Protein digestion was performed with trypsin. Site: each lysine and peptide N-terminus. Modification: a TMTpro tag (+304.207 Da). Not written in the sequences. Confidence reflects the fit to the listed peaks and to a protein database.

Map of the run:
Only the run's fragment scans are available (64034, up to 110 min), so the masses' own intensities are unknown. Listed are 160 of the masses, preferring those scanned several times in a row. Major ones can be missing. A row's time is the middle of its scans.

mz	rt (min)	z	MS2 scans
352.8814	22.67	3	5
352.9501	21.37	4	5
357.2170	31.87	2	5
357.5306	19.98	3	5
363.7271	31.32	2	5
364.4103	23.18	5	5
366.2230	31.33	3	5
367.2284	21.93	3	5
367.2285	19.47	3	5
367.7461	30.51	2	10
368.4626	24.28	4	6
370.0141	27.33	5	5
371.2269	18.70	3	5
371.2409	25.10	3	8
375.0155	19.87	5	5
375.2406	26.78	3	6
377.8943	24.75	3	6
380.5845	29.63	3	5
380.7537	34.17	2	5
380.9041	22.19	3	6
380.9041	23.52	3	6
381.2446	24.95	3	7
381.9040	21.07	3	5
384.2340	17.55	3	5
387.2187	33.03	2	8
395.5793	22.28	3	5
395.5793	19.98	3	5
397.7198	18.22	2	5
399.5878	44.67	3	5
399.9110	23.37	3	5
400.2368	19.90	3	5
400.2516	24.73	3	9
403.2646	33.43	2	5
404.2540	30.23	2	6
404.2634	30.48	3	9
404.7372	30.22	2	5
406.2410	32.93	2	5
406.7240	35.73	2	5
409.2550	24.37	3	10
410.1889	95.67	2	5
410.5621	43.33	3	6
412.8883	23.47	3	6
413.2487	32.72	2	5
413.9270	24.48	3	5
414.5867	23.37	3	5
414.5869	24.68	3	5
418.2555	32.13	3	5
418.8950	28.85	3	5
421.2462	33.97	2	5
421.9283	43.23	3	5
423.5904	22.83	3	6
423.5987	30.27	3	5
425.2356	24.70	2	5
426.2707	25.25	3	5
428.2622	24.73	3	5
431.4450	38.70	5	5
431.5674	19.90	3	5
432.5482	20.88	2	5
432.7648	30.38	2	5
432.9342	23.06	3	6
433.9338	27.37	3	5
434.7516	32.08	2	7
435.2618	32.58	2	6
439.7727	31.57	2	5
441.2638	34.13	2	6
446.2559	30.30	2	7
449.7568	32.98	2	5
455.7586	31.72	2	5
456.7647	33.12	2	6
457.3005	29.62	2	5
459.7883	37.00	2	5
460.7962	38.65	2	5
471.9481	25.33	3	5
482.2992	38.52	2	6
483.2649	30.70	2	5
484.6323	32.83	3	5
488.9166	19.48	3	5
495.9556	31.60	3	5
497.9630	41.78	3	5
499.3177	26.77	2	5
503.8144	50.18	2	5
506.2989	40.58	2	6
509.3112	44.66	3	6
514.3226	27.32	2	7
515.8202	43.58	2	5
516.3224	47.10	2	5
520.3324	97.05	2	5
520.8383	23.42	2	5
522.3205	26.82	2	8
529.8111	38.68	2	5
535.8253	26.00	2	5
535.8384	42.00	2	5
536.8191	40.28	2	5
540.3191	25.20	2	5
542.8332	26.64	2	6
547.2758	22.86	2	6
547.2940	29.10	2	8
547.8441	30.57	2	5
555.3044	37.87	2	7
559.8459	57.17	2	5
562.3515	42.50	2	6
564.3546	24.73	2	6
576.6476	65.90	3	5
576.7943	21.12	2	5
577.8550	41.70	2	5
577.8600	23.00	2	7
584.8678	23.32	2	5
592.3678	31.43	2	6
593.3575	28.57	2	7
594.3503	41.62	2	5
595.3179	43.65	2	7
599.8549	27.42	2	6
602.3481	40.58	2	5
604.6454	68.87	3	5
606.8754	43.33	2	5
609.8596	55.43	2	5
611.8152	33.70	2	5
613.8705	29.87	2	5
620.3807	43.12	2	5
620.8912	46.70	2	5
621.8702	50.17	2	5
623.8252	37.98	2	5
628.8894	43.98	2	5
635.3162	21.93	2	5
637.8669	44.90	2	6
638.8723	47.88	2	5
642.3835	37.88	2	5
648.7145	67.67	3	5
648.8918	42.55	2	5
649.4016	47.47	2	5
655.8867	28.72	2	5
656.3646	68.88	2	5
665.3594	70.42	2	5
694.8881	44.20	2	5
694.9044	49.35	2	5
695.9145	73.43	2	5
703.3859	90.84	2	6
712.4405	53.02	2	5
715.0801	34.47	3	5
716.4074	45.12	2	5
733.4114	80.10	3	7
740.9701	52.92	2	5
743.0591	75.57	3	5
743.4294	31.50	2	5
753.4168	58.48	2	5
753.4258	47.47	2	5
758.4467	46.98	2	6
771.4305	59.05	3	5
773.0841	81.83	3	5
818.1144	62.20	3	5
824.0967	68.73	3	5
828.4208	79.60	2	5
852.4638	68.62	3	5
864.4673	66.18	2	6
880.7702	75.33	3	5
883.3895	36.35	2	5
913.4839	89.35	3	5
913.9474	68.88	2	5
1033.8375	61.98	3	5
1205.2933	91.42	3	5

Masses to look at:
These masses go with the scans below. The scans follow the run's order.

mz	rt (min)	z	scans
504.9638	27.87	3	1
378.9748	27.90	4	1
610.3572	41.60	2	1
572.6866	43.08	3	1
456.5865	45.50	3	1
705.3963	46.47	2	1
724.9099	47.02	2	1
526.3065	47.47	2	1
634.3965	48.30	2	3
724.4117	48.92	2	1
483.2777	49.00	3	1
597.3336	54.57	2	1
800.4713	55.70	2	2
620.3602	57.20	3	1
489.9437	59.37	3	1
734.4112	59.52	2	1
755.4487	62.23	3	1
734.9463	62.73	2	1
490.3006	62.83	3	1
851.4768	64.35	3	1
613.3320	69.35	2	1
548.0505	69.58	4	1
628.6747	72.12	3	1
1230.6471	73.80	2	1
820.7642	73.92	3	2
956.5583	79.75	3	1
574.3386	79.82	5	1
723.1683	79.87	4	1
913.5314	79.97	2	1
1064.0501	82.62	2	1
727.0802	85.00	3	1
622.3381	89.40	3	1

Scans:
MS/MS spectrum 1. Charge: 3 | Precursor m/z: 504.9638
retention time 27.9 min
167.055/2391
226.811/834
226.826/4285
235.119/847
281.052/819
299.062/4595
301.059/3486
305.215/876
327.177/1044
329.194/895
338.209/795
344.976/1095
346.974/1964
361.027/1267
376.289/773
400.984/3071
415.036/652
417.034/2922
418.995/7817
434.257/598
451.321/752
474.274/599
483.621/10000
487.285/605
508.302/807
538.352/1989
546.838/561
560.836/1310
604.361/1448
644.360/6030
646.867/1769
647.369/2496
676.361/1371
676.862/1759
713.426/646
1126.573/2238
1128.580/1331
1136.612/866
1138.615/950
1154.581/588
Candidate: VAEHPHSK (confidence 0.90)
Assignments: 305.22 cleaved tag | 338.21 y3 2+ | 376.29 a1 | 451.32 y1 | 538.35 y2 | 604.36 b3

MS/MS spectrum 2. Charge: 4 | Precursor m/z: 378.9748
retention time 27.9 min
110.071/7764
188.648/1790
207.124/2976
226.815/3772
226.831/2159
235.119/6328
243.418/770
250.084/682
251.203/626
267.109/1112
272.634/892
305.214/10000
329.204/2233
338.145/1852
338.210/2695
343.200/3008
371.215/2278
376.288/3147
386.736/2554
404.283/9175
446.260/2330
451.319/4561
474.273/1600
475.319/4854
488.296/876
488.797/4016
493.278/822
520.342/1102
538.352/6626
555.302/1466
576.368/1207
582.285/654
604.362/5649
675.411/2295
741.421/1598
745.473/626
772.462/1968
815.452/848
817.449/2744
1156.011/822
Same neutral mass as scan 1, in a different charge state and at about the same time. The peaks in common include scan 1's b3, y1, y2 and y3 2+.
Candidate: VAEHPHSK (confidence 0.99)
Assignments: 110.07 imm(H) | 207.12 int. HP-CO | 235.12 int. HP | 267.11 int. EH | 305.21 cleaved tag | 329.20 y3-H2O 2+ | 338.15 int. AEH | 338.21 y3 2+ | 371.22 b4 2+ | 376.29 a1 | 386.74 y4 2+ | 404.28 b1 | 446.26 y5-H2O 2+ | 451.32 y1 | 475.32 b2 | 520.34 y2-H2O | 538.35 y2 | 555.30 y7 2+ | 576.37 a3 | 604.36 b3 | 675.41 y3 | 741.42 b4 | 772.46 y4

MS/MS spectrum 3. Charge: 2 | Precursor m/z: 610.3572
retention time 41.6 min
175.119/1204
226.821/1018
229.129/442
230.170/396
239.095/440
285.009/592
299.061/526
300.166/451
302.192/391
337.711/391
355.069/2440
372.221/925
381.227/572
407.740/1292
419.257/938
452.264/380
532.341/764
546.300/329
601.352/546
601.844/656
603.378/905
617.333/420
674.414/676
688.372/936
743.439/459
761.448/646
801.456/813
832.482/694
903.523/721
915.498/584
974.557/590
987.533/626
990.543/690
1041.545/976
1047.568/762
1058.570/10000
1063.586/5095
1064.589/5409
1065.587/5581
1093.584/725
Candidate: NLAASAAAAR (confidence 0.99)
Assignments: 175.12 y1 | 229.13 y2-NH3 | 300.17 y3-NH3 | 419.26 b1 | 532.34 b2 | 546.30 y6 | 601.35 p-H2O 2+ | 601.84 p-NH3 2+ | 603.38 b3 | 617.33 y7 | 674.41 b4 | 688.37 y8 | 743.44 b5-H2O | 761.45 b5 | 801.46 y9 | 832.48 b6 | 903.52 b7 | 974.56 b8

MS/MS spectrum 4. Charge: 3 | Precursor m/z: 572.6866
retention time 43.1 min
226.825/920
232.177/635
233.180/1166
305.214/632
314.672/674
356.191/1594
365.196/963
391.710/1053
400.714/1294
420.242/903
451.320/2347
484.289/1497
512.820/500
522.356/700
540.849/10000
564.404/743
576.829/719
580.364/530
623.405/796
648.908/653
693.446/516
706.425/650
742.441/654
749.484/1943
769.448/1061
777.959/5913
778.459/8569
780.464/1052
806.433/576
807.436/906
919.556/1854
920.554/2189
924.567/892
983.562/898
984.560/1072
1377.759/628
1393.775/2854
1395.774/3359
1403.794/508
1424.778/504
Candidate: DKDGQLK (confidence 0.90)
Assignments: 305.21 cleaved tag | 420.24 b1 | 451.32 y1 | 484.29 b3 2+ | 564.40 y2 | 576.83 b5 2+ | 648.91 y6 2+ | 749.48 y4

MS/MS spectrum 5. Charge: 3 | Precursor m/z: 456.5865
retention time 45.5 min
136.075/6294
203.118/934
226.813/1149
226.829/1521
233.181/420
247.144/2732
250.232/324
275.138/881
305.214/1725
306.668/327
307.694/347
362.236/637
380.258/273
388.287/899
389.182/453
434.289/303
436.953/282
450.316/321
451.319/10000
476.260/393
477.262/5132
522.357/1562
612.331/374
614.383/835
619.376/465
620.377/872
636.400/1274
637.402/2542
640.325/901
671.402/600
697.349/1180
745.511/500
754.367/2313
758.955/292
Candidate: GDYGGYK (confidence 0.99)
Assignments: 136.08 imm(Y) | 305.21 cleaved tag | 307.69 y2 2+ | 362.24 b1 | 434.29 y1-NH3 | 451.32 y1 | 477.26 b2 | 612.33 a3 | 614.38 y2 | 640.33 b3 | 671.40 y3 | 697.35 b4 | 754.37 b5

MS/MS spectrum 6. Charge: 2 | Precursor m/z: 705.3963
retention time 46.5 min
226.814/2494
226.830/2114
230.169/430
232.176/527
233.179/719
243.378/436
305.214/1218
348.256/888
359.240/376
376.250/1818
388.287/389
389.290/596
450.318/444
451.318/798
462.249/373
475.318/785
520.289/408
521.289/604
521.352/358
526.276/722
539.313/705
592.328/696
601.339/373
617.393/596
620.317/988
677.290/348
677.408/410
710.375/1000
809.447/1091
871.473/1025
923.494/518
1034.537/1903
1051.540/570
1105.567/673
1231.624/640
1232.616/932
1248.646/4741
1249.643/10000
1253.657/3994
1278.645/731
Candidate: AYGGGVNQALR (confidence 0.99)
Assignments: 305.21 cleaved tag | 348.26 a1 | 359.24 y3 | 376.25 b1 | 539.31 b2 | 601.34 y5 | 710.38 b5 | 809.45 b6 | 871.47 y9 | 923.49 b7 | 1034.54 y10 | 1051.54 b8 | 1105.57 b9-NH3

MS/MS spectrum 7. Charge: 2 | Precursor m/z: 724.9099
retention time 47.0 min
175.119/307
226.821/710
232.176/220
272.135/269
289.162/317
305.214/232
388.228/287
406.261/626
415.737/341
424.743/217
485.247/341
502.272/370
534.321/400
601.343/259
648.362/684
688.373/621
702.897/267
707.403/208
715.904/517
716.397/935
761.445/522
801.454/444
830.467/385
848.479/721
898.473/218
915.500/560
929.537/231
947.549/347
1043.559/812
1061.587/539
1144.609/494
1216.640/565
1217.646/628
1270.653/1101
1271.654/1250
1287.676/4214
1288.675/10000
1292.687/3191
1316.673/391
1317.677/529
Candidate: TQNLSVNVGGR (confidence 0.99)
Assignments: 175.12 y1 | 272.14 y3-NH3 | 289.16 y3 | 305.21 cleaved tag | 388.23 y4 | 406.26 b1 | 485.25 y5-NH3 | 502.27 y5 | 534.32 b2 | 601.34 y6 | 648.36 b3 | 688.37 y7 | 715.90 p-H2O 2+ | 716.40 p-NH3 2+ | 761.45 b4 | 801.45 y8 | 830.47 b5-H2O | 848.48 b5 | 898.47 y9-NH3 | 915.50 y9 | 929.54 b6-H2O | 947.55 b6 | 1043.56 y10 | 1061.59 b7

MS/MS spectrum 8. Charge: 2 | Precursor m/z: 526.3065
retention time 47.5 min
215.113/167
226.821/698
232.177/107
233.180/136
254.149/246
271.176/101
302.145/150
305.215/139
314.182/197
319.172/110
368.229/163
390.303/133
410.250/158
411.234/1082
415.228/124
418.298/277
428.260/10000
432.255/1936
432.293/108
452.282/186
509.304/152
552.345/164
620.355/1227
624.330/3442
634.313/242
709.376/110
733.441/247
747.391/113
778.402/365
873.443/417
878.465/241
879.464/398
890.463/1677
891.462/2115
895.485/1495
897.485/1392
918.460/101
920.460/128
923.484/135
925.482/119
Candidate: ISDLSGR (confidence 0.80)
Assignments: 215.11 y2-NH3 | 302.15 y3-NH3 | 305.22 cleaved tag | 319.17 y3 | 390.30 a1 | 415.23 y4-NH3 | 418.30 b1 | 432.26 y4 | 620.36 b3 | 634.31 y6 | 733.44 b4

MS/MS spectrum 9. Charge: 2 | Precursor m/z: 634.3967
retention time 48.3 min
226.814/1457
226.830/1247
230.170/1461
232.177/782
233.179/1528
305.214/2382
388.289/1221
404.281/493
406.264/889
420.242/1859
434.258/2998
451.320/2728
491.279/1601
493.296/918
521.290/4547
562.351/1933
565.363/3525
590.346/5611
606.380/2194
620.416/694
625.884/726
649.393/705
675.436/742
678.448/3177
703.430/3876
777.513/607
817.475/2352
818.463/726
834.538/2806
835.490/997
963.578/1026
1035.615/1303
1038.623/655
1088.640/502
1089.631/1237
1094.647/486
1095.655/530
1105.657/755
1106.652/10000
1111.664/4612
Candidate: EGVLGGK (confidence 0.98)
Assignments: 305.21 cleaved tag | 406.26 a1 | 434.26 b1 | 451.32 y1 | 491.28 b2 | 562.35 a3 | 565.36 y3 | 590.35 b3 | 625.88 p-NH3 2+ | 675.44 a4 | 678.45 y4 | 703.43 b4 | 777.51 y5 | 817.48 b6 | 834.54 y6

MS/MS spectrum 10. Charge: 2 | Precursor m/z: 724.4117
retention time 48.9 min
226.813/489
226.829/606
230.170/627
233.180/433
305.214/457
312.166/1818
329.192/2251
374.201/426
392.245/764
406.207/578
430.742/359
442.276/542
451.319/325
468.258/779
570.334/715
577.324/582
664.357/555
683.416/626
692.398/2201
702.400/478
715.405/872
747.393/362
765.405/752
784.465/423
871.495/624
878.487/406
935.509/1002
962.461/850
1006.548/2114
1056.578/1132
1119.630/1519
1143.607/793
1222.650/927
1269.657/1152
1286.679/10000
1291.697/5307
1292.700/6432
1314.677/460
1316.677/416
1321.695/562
Candidate: SGQSTLGALPGR (confidence 0.99)
Assignments: 305.21 cleaved tag | 312.17 y3-NH3 | 329.19 y3 | 392.25 b1 | 442.28 y4 | 570.33 y6 | 577.32 b3 | 664.36 b4 | 683.42 y7 | 715.41 p-H2O 2+ | 747.39 b5-H2O | 765.41 b5 | 784.47 y8 | 871.50 y9 | 878.49 b6 | 935.51 b7 | 1006.55 b8 | 1056.58 y11 | 1119.63 b9

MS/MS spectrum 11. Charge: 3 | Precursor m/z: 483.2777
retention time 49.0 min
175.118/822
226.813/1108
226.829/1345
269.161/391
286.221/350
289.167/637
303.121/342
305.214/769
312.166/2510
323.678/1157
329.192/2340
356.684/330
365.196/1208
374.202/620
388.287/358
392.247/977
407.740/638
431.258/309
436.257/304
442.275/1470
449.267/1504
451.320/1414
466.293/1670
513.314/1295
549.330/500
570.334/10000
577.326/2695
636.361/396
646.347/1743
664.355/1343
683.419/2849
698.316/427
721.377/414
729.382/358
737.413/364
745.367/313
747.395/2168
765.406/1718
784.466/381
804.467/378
Same neutral mass as scan 10, in a different charge state and at about the same time. The peaks in common include that scan's b3, b4, b5, y3, y4, y6, y7 and y8.
Candidate: SGQSTLGALPGR (confidence 0.99)
Assignments: 175.12 y1 | 305.21 cleaved tag | 312.17 y3-NH3 | 329.19 y3 | 392.25 b1 | 431.26 b2-H2O | 436.26 y9 2+ | 442.28 y4 | 449.27 b2 | 513.31 y5 | 549.33 a3 | 570.33 y6 | 577.33 b3 | 636.36 a4 | 646.35 b4-H2O | 664.36 b4 | 683.42 y7 | 737.41 a5 | 747.40 b5-H2O | 765.41 b5 | 784.47 y8

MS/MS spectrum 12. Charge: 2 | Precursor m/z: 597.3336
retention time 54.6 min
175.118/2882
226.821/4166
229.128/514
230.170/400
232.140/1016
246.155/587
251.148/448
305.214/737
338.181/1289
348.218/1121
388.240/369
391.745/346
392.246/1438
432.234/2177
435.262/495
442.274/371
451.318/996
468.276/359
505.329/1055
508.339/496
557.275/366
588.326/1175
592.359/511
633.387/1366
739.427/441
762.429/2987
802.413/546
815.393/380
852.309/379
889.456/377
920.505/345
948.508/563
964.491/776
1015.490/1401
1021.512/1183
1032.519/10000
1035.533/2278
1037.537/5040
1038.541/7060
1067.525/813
Candidate: SIQEWAR (confidence 0.99)
Assignments: 175.12 y1 | 229.13 y2-NH3 | 246.16 y2 | 305.21 cleaved tag | 392.25 b1 | 432.23 y3 | 505.33 b2 | 588.33 p-H2O 2+ | 633.39 b3 | 762.43 b4 | 802.41 y6 | 948.51 b5

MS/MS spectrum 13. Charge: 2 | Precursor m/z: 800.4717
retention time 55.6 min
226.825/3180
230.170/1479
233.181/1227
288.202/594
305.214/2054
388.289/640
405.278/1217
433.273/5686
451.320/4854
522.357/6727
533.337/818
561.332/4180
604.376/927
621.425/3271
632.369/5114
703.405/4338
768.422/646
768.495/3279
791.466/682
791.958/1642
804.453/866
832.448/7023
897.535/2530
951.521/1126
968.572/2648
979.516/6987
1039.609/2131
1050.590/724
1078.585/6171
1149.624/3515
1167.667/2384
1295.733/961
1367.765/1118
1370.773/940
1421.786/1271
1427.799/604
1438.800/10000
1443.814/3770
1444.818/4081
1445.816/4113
Candidate: QQAAEFVAK (confidence 0.99)
Assignments: 305.21 cleaved tag | 405.28 a1 | 433.27 b1 | 451.32 y1 | 522.36 y2 | 533.34 a2 | 561.33 b2 | 604.38 a3 | 621.43 y3 | 632.37 b3 | 703.41 b4 | 768.50 y4 | 791.47 p-H2O 2+ | 791.96 p-NH3 2+ | 804.45 a5 | 832.45 b5 | 897.54 y5 | 951.52 a6 | 968.57 y6 | 979.52 b6 | 1039.61 y7 | 1050.59 a7 | 1078.59 b7 | 1149.62 b8 | 1167.67 y8

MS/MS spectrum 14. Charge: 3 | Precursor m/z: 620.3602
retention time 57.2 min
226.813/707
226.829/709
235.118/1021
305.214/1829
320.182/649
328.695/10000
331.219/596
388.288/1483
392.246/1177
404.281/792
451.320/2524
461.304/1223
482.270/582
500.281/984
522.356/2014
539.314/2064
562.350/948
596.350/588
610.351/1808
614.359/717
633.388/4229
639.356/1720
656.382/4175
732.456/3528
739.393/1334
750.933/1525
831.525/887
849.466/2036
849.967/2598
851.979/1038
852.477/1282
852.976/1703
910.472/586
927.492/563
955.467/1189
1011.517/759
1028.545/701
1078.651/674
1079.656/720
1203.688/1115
Candidate: VGTAVVTGVDPVERR (confidence 0.99)
Assignments: 305.21 cleaved tag | 320.18 y5-NH3 2+ | 328.70 y5 2+ | 331.22 y2 | 404.28 b1 | 461.30 b2 | 482.27 int. PVER | 562.35 b3 | 614.36 p-H2O 3+ | 633.39 b4 | 639.36 y5-NH3 | 656.38 y5 | 732.46 b5 | 831.53 b6 | 910.47 y8-NH3 | 927.49 y8 | 1011.52 y9-NH3 | 1028.55 y9 | 1203.69 b10

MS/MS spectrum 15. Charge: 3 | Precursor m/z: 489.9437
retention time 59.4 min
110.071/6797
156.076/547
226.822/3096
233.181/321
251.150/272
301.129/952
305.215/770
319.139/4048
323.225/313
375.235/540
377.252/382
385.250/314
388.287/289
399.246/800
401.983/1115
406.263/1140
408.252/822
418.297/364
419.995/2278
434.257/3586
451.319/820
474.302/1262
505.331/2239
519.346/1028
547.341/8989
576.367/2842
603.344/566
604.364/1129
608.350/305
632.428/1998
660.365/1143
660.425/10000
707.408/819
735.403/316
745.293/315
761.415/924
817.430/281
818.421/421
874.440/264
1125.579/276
Candidate: TVAMTGEVSLR (confidence 0.99)
Assignments: 305.22 cleaved tag | 375.24 y3 | 406.26 b1 | 474.30 y4 | 505.33 b2 | 576.37 b3 | 603.34 y5 | 660.37 y6 | 707.41 b4 | 761.42 y7 | 874.44 y8-H2O

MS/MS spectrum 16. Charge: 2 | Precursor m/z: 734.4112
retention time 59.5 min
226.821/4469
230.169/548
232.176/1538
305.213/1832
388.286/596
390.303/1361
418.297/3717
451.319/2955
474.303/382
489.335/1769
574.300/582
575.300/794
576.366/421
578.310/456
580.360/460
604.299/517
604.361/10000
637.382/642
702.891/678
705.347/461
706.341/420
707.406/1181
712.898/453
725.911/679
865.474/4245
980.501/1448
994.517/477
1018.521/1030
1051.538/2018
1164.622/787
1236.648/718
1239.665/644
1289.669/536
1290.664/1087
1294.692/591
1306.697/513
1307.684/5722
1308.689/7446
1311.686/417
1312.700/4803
The same neutral mass as scan 15, in a different charge state and at about the same time. Shared peaks include that scan's b3, b4 and y4.
Candidate: TVAMTGEVSLR (confidence 0.90)
Assignments: 305.21 cleaved tag | 474.30 y4 | 576.37 b3 | 707.41 b4 | 865.47 b6 | 994.52 b7

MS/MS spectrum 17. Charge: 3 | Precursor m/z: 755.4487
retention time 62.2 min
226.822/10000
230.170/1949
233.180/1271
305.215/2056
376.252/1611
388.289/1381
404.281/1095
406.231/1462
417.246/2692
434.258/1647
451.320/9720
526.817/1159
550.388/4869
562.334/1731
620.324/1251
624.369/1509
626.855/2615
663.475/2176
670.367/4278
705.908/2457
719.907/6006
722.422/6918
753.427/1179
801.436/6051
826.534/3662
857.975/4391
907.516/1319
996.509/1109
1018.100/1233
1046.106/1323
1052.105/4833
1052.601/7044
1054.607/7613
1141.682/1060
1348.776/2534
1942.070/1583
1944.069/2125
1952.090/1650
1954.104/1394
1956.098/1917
Candidate: EGEKAESVYLVK (confidence 0.99)
Assignments: 305.22 cleaved tag | 434.26 b1 | 451.32 y1 | 526.82 b4 2+ | 550.39 y2 | 562.33 b5 2+ | 620.32 b3 | 626.86 b6 2+ | 663.48 y3 | 670.37 b7 2+ | 719.91 b8 2+ | 801.44 b9 2+ | 826.53 y4 | 857.98 b10 2+ | 907.52 b11 2+ | 1141.68 y7

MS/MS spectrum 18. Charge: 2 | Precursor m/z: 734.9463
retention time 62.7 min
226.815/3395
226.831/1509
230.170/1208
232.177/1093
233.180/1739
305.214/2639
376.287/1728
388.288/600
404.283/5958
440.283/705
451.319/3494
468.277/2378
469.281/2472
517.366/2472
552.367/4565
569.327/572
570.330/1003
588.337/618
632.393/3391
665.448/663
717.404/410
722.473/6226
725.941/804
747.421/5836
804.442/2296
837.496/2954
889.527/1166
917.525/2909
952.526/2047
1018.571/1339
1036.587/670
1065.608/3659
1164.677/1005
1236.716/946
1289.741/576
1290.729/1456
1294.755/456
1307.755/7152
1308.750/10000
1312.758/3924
Candidate: VLDDGITK (confidence 0.99)
Assignments: 305.21 cleaved tag | 376.29 a1 | 404.28 b1 | 451.32 y1 | 517.37 b2 | 552.37 y2 | 632.39 b3 | 665.45 y3 | 722.47 y4 | 725.94 p-H2O 2+ | 747.42 b4 | 804.44 b5 | 837.50 y5 | 889.53 a6 | 917.53 b6 | 952.53 y6 | 1018.57 b7 | 1065.61 y7

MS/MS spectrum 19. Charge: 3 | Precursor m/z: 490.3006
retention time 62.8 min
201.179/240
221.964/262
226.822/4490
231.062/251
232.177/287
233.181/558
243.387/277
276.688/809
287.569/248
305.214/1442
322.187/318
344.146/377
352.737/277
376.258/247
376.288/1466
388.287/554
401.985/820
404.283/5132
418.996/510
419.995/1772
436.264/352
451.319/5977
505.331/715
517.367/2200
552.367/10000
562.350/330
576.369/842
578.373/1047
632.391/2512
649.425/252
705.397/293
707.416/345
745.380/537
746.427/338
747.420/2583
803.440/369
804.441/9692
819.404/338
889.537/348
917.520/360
The same neutral mass as scan 18, in a different charge state and at about the same time. Shared peaks include scan 18's b1, b2, b3, b4, b5, b6, y1 and y2.
Candidate: VLDDGITK (confidence 0.99)
Assignments: 231.06 int. DD | 276.69 y2 2+ | 305.21 cleaved tag | 344.15 int. LDD | 352.74 y4-H2O 2+ | 376.29 a1 | 404.28 b1 | 451.32 y1 | 517.37 b2 | 552.37 y2 | 632.39 b3 | 747.42 b4 | 804.44 b5 | 917.52 b6

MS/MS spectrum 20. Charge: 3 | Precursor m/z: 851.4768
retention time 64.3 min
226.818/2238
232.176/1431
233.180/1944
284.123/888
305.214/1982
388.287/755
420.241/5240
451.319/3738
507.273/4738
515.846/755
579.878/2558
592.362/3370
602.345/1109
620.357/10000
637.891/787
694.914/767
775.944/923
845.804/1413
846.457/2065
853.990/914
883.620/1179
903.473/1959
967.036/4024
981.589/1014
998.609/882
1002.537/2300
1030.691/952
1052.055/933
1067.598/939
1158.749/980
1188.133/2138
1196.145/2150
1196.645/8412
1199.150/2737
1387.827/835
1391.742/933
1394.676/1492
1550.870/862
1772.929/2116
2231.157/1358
Candidate: DSLPEGVYNDQFKK (confidence 0.99)
Assignments: 284.12 int. PEG | 305.21 cleaved tag | 420.24 b1 | 451.32 y1 | 507.27 b2 | 515.85 y3 2+ | 579.88 y4 2+ | 592.36 a3 | 602.35 b3-H2O | 620.36 b3 | 775.94 y7 2+ | 845.80 p-NH3 3+ | 846.46 b5 | 853.99 y9 2+ | 883.62 y2 | 903.47 b6 | 967.04 y11 2+ | 1002.54 b7 | 1030.69 y3 | 1158.75 y4 | 1387.83 y6 | 1394.68 b10 | 1550.87 y7

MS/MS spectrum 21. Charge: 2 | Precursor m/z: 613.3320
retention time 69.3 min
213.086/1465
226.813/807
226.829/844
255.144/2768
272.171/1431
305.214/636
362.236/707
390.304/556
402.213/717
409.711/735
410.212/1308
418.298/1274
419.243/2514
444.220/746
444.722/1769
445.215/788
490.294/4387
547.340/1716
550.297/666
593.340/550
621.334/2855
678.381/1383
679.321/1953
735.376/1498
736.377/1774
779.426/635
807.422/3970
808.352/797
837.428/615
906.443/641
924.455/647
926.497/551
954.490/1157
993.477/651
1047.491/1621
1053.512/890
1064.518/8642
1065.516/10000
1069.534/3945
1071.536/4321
Candidate: IEMEFPR (confidence 0.99)
Assignments: 255.14 y2-NH3 | 272.17 y2 | 305.21 cleaved tag | 390.30 a1 | 402.21 y3-NH3 | 418.30 b1 | 419.24 y3 | 547.34 b2 | 678.38 b3 | 679.32 y5 | 779.43 a4 | 807.42 b4 | 926.50 a5 | 954.49 b5

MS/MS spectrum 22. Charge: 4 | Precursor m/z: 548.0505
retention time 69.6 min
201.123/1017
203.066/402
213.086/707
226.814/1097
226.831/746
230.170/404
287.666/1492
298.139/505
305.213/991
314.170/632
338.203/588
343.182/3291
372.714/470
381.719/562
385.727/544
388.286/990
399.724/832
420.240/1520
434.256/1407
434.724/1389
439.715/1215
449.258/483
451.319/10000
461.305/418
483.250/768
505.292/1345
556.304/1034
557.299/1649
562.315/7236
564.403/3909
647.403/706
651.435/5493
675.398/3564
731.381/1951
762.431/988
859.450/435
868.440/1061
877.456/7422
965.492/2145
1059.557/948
Candidate: DHQIVVDIPHGEAWLR (confidence 0.99)
Assignments: 305.21 cleaved tag | 314.17 int. VVD | 343.18 b3 2+ | 399.72 b4 2+ | 420.24 b1 | 434.72 y7 2+ | 449.26 b5 2+ | 483.25 y8 2+ | 556.30 b7 2+ | 557.30 b2 | 731.38 y6 | 868.44 y7 | 965.49 y8

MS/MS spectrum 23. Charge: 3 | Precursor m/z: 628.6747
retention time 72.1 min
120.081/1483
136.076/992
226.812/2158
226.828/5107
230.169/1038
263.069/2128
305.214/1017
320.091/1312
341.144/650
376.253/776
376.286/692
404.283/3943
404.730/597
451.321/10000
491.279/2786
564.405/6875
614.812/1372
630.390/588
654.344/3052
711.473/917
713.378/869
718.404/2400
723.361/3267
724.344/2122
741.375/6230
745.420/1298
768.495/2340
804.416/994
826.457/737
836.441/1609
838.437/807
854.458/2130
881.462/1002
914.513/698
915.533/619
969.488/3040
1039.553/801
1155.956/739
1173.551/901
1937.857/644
Candidate: ADYSIDM(ox)GFIK (confidence 0.99)
Assignments: 120.08 imm(F) | 136.08 imm(Y) | 263.07 int. DM(ox) | 305.21 cleaved tag | 320.09 int. DM(ox)G | 376.25 b1 | 451.32 y1 | 491.28 b2 | 564.41 y2 | 654.34 b3 | 711.47 y3 | 713.38 a4 | 723.36 b4-H2O | 741.38 b4 | 768.50 y4 | 836.44 b5-H2O | 854.46 b5 | 915.53 y5 | 969.49 b6 | 1173.55 b8

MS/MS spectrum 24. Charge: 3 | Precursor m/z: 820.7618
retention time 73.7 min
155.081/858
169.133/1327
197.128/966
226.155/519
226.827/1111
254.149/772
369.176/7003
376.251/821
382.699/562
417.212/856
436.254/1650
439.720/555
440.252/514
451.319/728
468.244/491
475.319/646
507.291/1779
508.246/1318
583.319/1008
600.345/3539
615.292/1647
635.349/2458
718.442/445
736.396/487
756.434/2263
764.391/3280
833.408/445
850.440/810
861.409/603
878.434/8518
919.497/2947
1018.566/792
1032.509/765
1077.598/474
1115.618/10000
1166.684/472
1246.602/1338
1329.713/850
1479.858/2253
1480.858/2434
Candidate: MAQENPGVDVPVYGVPINTR (confidence 0.90)
Assignments: 155.08 int. PG | 169.13 int. VP-CO | 197.13 int. VP | 254.15 int. PGV | 369.18 int. PGVD | 417.21 int. PVYG | 436.25 b1 | 468.24 int. PGVDV | 507.29 b2 | 583.32 y5-NH3 | 600.35 y5 | 635.35 b3 | 736.40 a4 | 756.43 y7 | 764.39 b4 | 850.44 a5 | 861.41 b5-NH3 | 878.43 b5 | 919.50 y8 | 1018.57 y9 | 1032.51 b7 | 1115.62 y10 | 1246.60 b9 | 1329.71 y12

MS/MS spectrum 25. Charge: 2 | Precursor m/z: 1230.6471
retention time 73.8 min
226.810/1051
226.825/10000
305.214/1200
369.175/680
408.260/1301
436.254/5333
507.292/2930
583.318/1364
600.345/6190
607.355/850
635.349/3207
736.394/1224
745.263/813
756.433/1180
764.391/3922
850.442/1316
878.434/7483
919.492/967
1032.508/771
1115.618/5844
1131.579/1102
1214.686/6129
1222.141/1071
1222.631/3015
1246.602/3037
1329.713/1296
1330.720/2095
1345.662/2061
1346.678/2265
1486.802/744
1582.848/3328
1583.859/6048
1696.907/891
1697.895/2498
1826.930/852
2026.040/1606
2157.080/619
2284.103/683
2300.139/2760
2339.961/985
The same neutral mass as scan 24, at another charge and at about the same time. Recurring here: scan 24's b5, b7, b9, y5, y7, y8, y10 and y12.
Candidate: MAQENPGVDVPVYGVPINTR (confidence 0.99)
Assignments: 305.21 cleaved tag | 369.18 int. PGVD | 408.26 a1 | 436.25 b1 | 507.29 b2 | 583.32 y5-NH3 | 600.35 y5 | 607.36 a3 | 635.35 b3 | 736.39 a4 | 756.43 y7 | 764.39 b4 | 850.44 a5 | 878.43 b5 | 919.49 y8 | 1032.51 b7 | 1115.62 y10 | 1131.58 b8 | 1214.69 y11 | 1222.14 p-NH3 2+ | 1246.60 b9 | 1329.71 y12 | 1330.72 y12 M+1 | 1345.66 b10 | 1582.85 y15 | 1583.86 y15 M+1 | 1696.91 y16

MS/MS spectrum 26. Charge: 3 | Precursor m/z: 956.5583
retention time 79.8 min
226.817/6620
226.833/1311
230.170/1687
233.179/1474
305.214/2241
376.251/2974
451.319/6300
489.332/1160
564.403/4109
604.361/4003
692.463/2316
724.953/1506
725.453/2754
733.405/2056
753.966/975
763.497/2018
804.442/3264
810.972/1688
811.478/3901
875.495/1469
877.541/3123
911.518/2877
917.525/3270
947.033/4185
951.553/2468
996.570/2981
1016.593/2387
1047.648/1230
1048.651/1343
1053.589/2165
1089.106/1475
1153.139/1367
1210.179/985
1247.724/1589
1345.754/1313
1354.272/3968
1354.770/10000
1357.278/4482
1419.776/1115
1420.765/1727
Candidate: ALDEALVKGDEAAVNAQLK (confidence 0.99)
Assignments: 305.21 cleaved tag | 376.25 b1 | 451.32 y1 | 489.33 b2 | 564.40 y2 | 604.36 b3 | 692.46 y3 | 724.95 b8 2+ | 733.41 b4 | 763.50 y4 | 804.44 b5 | 810.97 b10 2+ | 875.50 b11 2+ | 877.54 y5 | 917.53 b6 | 1016.59 b7 | 1047.65 y7 | 1048.65 y7 M+1 | 1247.72 y9 | 1419.78 y11

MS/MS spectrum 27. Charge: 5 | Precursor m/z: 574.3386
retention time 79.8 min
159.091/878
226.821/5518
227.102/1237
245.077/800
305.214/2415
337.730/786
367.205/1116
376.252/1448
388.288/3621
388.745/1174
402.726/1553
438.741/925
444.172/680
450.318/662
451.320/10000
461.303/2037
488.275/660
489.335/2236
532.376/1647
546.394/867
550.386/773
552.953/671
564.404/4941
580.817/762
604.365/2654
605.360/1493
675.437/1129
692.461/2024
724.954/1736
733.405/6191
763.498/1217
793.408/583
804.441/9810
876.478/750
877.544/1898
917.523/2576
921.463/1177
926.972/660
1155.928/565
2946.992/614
Same neutral mass as scan 26, in a different charge state and at about the same time. Shared peaks include that scan's b5, b6, b8 2+, y1, y2, y3, y4 and y5.
Candidate: ALDEALVKGDEAAVNAQLK (confidence 0.99)
Assignments: 245.08 int. DE | 305.21 cleaved tag | 376.25 b1 | 451.32 y1 | 489.34 b2 | 532.38 int. VK | 546.39 y2-H2O | 564.40 y2 | 604.37 b3 | 605.36 int. KGD | 675.44 y3-NH3 | 692.46 y3 | 724.95 b8 2+ | 733.41 b4 | 763.50 y4 | 804.44 b5 | 877.54 y5 | 917.52 b6

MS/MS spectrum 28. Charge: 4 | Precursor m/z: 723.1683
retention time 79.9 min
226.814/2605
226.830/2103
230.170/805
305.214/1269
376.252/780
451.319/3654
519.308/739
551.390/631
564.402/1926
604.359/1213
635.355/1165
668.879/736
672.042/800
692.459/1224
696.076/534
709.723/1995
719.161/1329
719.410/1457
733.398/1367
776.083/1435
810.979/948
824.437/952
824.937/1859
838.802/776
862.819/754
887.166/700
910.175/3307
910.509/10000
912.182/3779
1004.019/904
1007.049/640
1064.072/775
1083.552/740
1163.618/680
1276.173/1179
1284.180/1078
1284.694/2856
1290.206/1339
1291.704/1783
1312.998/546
Relative to scan 27, the neutral mass is about 21.99 Da heavier. Recurring here: that scan's b1, b3, b4, y1, y2 and y3.
Candidate: ALDEALVKGDEAAVNAQLK with a sodium ion in place of a proton (+21.982 Da); the site is not settled (confidence 0.90)
Assignments: 305.21 cleaved tag | 376.25 b1 | 451.32 y1 | 564.40 y2 | 604.36 b3 | 635.36 y9 2+ | 692.46 y3 | 696.08 y14 3+ | 733.40 b4 | 810.98 b10 2+ | 838.80 y18 3+ | 1007.05 b14 2+ | 1064.07 b15 2+ | 1163.62 b17 2+

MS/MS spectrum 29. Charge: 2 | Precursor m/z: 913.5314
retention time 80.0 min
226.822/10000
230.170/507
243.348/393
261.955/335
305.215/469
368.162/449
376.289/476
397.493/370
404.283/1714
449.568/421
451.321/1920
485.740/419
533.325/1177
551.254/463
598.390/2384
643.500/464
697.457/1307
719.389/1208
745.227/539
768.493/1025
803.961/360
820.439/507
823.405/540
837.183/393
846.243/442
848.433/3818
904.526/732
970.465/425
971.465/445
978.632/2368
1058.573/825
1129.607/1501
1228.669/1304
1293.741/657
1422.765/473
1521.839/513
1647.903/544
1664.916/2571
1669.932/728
Candidate: VQ(deam)GEEPLAVFK (confidence 0.99)
Assignments: 305.22 cleaved tag | 376.29 a1 | 404.28 b1 | 451.32 y1 | 533.33 b2 | 598.39 y2 | 697.46 y3 | 719.39 b4 | 768.49 y4 | 820.44 a5 | 848.43 b5 | 904.53 p-H2O 2+ | 978.63 y6 | 1058.57 b7 | 1129.61 b8 | 1228.67 b9 | 1293.74 y9 | 1422.77 y10

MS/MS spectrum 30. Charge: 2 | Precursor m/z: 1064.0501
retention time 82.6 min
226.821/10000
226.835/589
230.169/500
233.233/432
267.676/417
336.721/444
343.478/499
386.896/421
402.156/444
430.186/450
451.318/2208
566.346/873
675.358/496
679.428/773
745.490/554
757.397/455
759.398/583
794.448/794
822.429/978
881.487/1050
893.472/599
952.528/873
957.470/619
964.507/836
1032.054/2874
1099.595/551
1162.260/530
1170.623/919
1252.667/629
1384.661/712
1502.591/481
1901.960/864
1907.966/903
Candidate: SM(ox)EAFAAFASDLDK (confidence 0.99)
Assignments: 451.32 y1 | 566.35 y2 | 675.36 b4-CH4SO | 679.43 y3 | 794.45 y4 | 822.43 b5-CH4SO | 881.49 y5 | 952.53 y6 | 957.47 b6 | 964.51 b7-CH4SO | 1099.60 y7 | 1170.62 y8 | 1384.66 b11-CH4SO

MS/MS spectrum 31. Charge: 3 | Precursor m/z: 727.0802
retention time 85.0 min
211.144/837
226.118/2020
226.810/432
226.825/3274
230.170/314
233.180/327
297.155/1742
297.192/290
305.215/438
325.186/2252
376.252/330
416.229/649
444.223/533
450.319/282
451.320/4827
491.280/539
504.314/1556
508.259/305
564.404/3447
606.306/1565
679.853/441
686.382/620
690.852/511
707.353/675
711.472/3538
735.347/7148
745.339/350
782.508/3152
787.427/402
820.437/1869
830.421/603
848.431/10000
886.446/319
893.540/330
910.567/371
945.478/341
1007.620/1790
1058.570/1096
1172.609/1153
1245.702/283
Candidate: ADDEIPLNPQAFIK (confidence 0.99)
Assignments: 211.14 int. IP | 226.12 int. PQ | 297.16 int. PQA | 305.22 cleaved tag | 325.19 int. PLN | 376.25 b1 | 444.22 int. PQAF | 451.32 y1 | 491.28 b2 | 504.31 y6 2+ | 564.40 y2 | 606.31 b3 | 707.35 a4 | 711.47 y3 | 735.35 b4 | 782.51 y4 | 820.44 a5 | 830.42 b5-H2O | 848.43 b5 | 893.54 y5-NH3 | 910.57 y5 | 945.48 b6 | 1007.62 y6 | 1058.57 b7 | 1172.61 b8

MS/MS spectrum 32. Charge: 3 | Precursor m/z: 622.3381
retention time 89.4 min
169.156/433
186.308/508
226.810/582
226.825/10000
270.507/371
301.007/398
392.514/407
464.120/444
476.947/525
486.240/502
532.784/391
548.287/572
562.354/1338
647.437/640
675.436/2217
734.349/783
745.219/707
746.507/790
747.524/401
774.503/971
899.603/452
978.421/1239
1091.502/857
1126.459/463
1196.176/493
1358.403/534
Candidate: LSGLVLDEADEMLR (confidence 0.90)
Assignments: 548.29 y4 | 562.35 b3 | 647.44 a4 | 675.44 b4 | 734.35 y6 | 746.51 a5 | 774.50 b5 | 978.42 y8 | 1091.50 y9

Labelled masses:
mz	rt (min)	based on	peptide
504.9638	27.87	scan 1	VAEHPHSK
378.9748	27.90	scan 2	VAEHPHSK
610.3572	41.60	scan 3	NLAASAAAAR
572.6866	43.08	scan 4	DKDGQLK
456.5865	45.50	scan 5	GDYGGYK
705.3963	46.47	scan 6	AYGGGVNQALR
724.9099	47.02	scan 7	TQNLSVNVGGR
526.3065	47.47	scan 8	ISDLSGR (uncertain)
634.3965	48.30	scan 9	EGVLGGK
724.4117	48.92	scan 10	SGQSTLGALPGR
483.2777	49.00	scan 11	SGQSTLGALPGR
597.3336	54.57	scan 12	SIQEWAR
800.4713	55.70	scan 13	QQAAEFVAK
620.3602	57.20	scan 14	VGTAVVTGVDPVERR
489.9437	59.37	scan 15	TVAMTGEVSLR
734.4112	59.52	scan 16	TVAMTGEVSLR
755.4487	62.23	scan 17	EGEKAESVYLVK
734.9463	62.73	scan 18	VLDDGITK
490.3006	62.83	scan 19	VLDDGITK
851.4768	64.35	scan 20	DSLPEGVYNDQFKK
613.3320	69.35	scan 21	IEMEFPR
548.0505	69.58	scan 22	DHQIVVDIPHGEAWLR
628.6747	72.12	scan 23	ADYSIDM(ox)GFIK
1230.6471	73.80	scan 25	MAQENPGVDVPVYGVPINTR
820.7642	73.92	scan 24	MAQENPGVDVPVYGVPINTR
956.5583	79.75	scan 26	ALDEALVKGDEAAVNAQLK
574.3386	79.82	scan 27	ALDEALVKGDEAAVNAQLK
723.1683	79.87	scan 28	ALDEALVKGDEAAVNAQLK and a sodium ion in place of a proton (+21.982 Da), position not fixed by the fragments
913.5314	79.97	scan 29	VQ(deam)GEEPLAVFK
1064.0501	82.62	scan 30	SM(ox)EAFAAFASDLDK
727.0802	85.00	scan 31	ADDEIPLNPQAFIK
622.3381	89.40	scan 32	LSGLVLDEADEMLR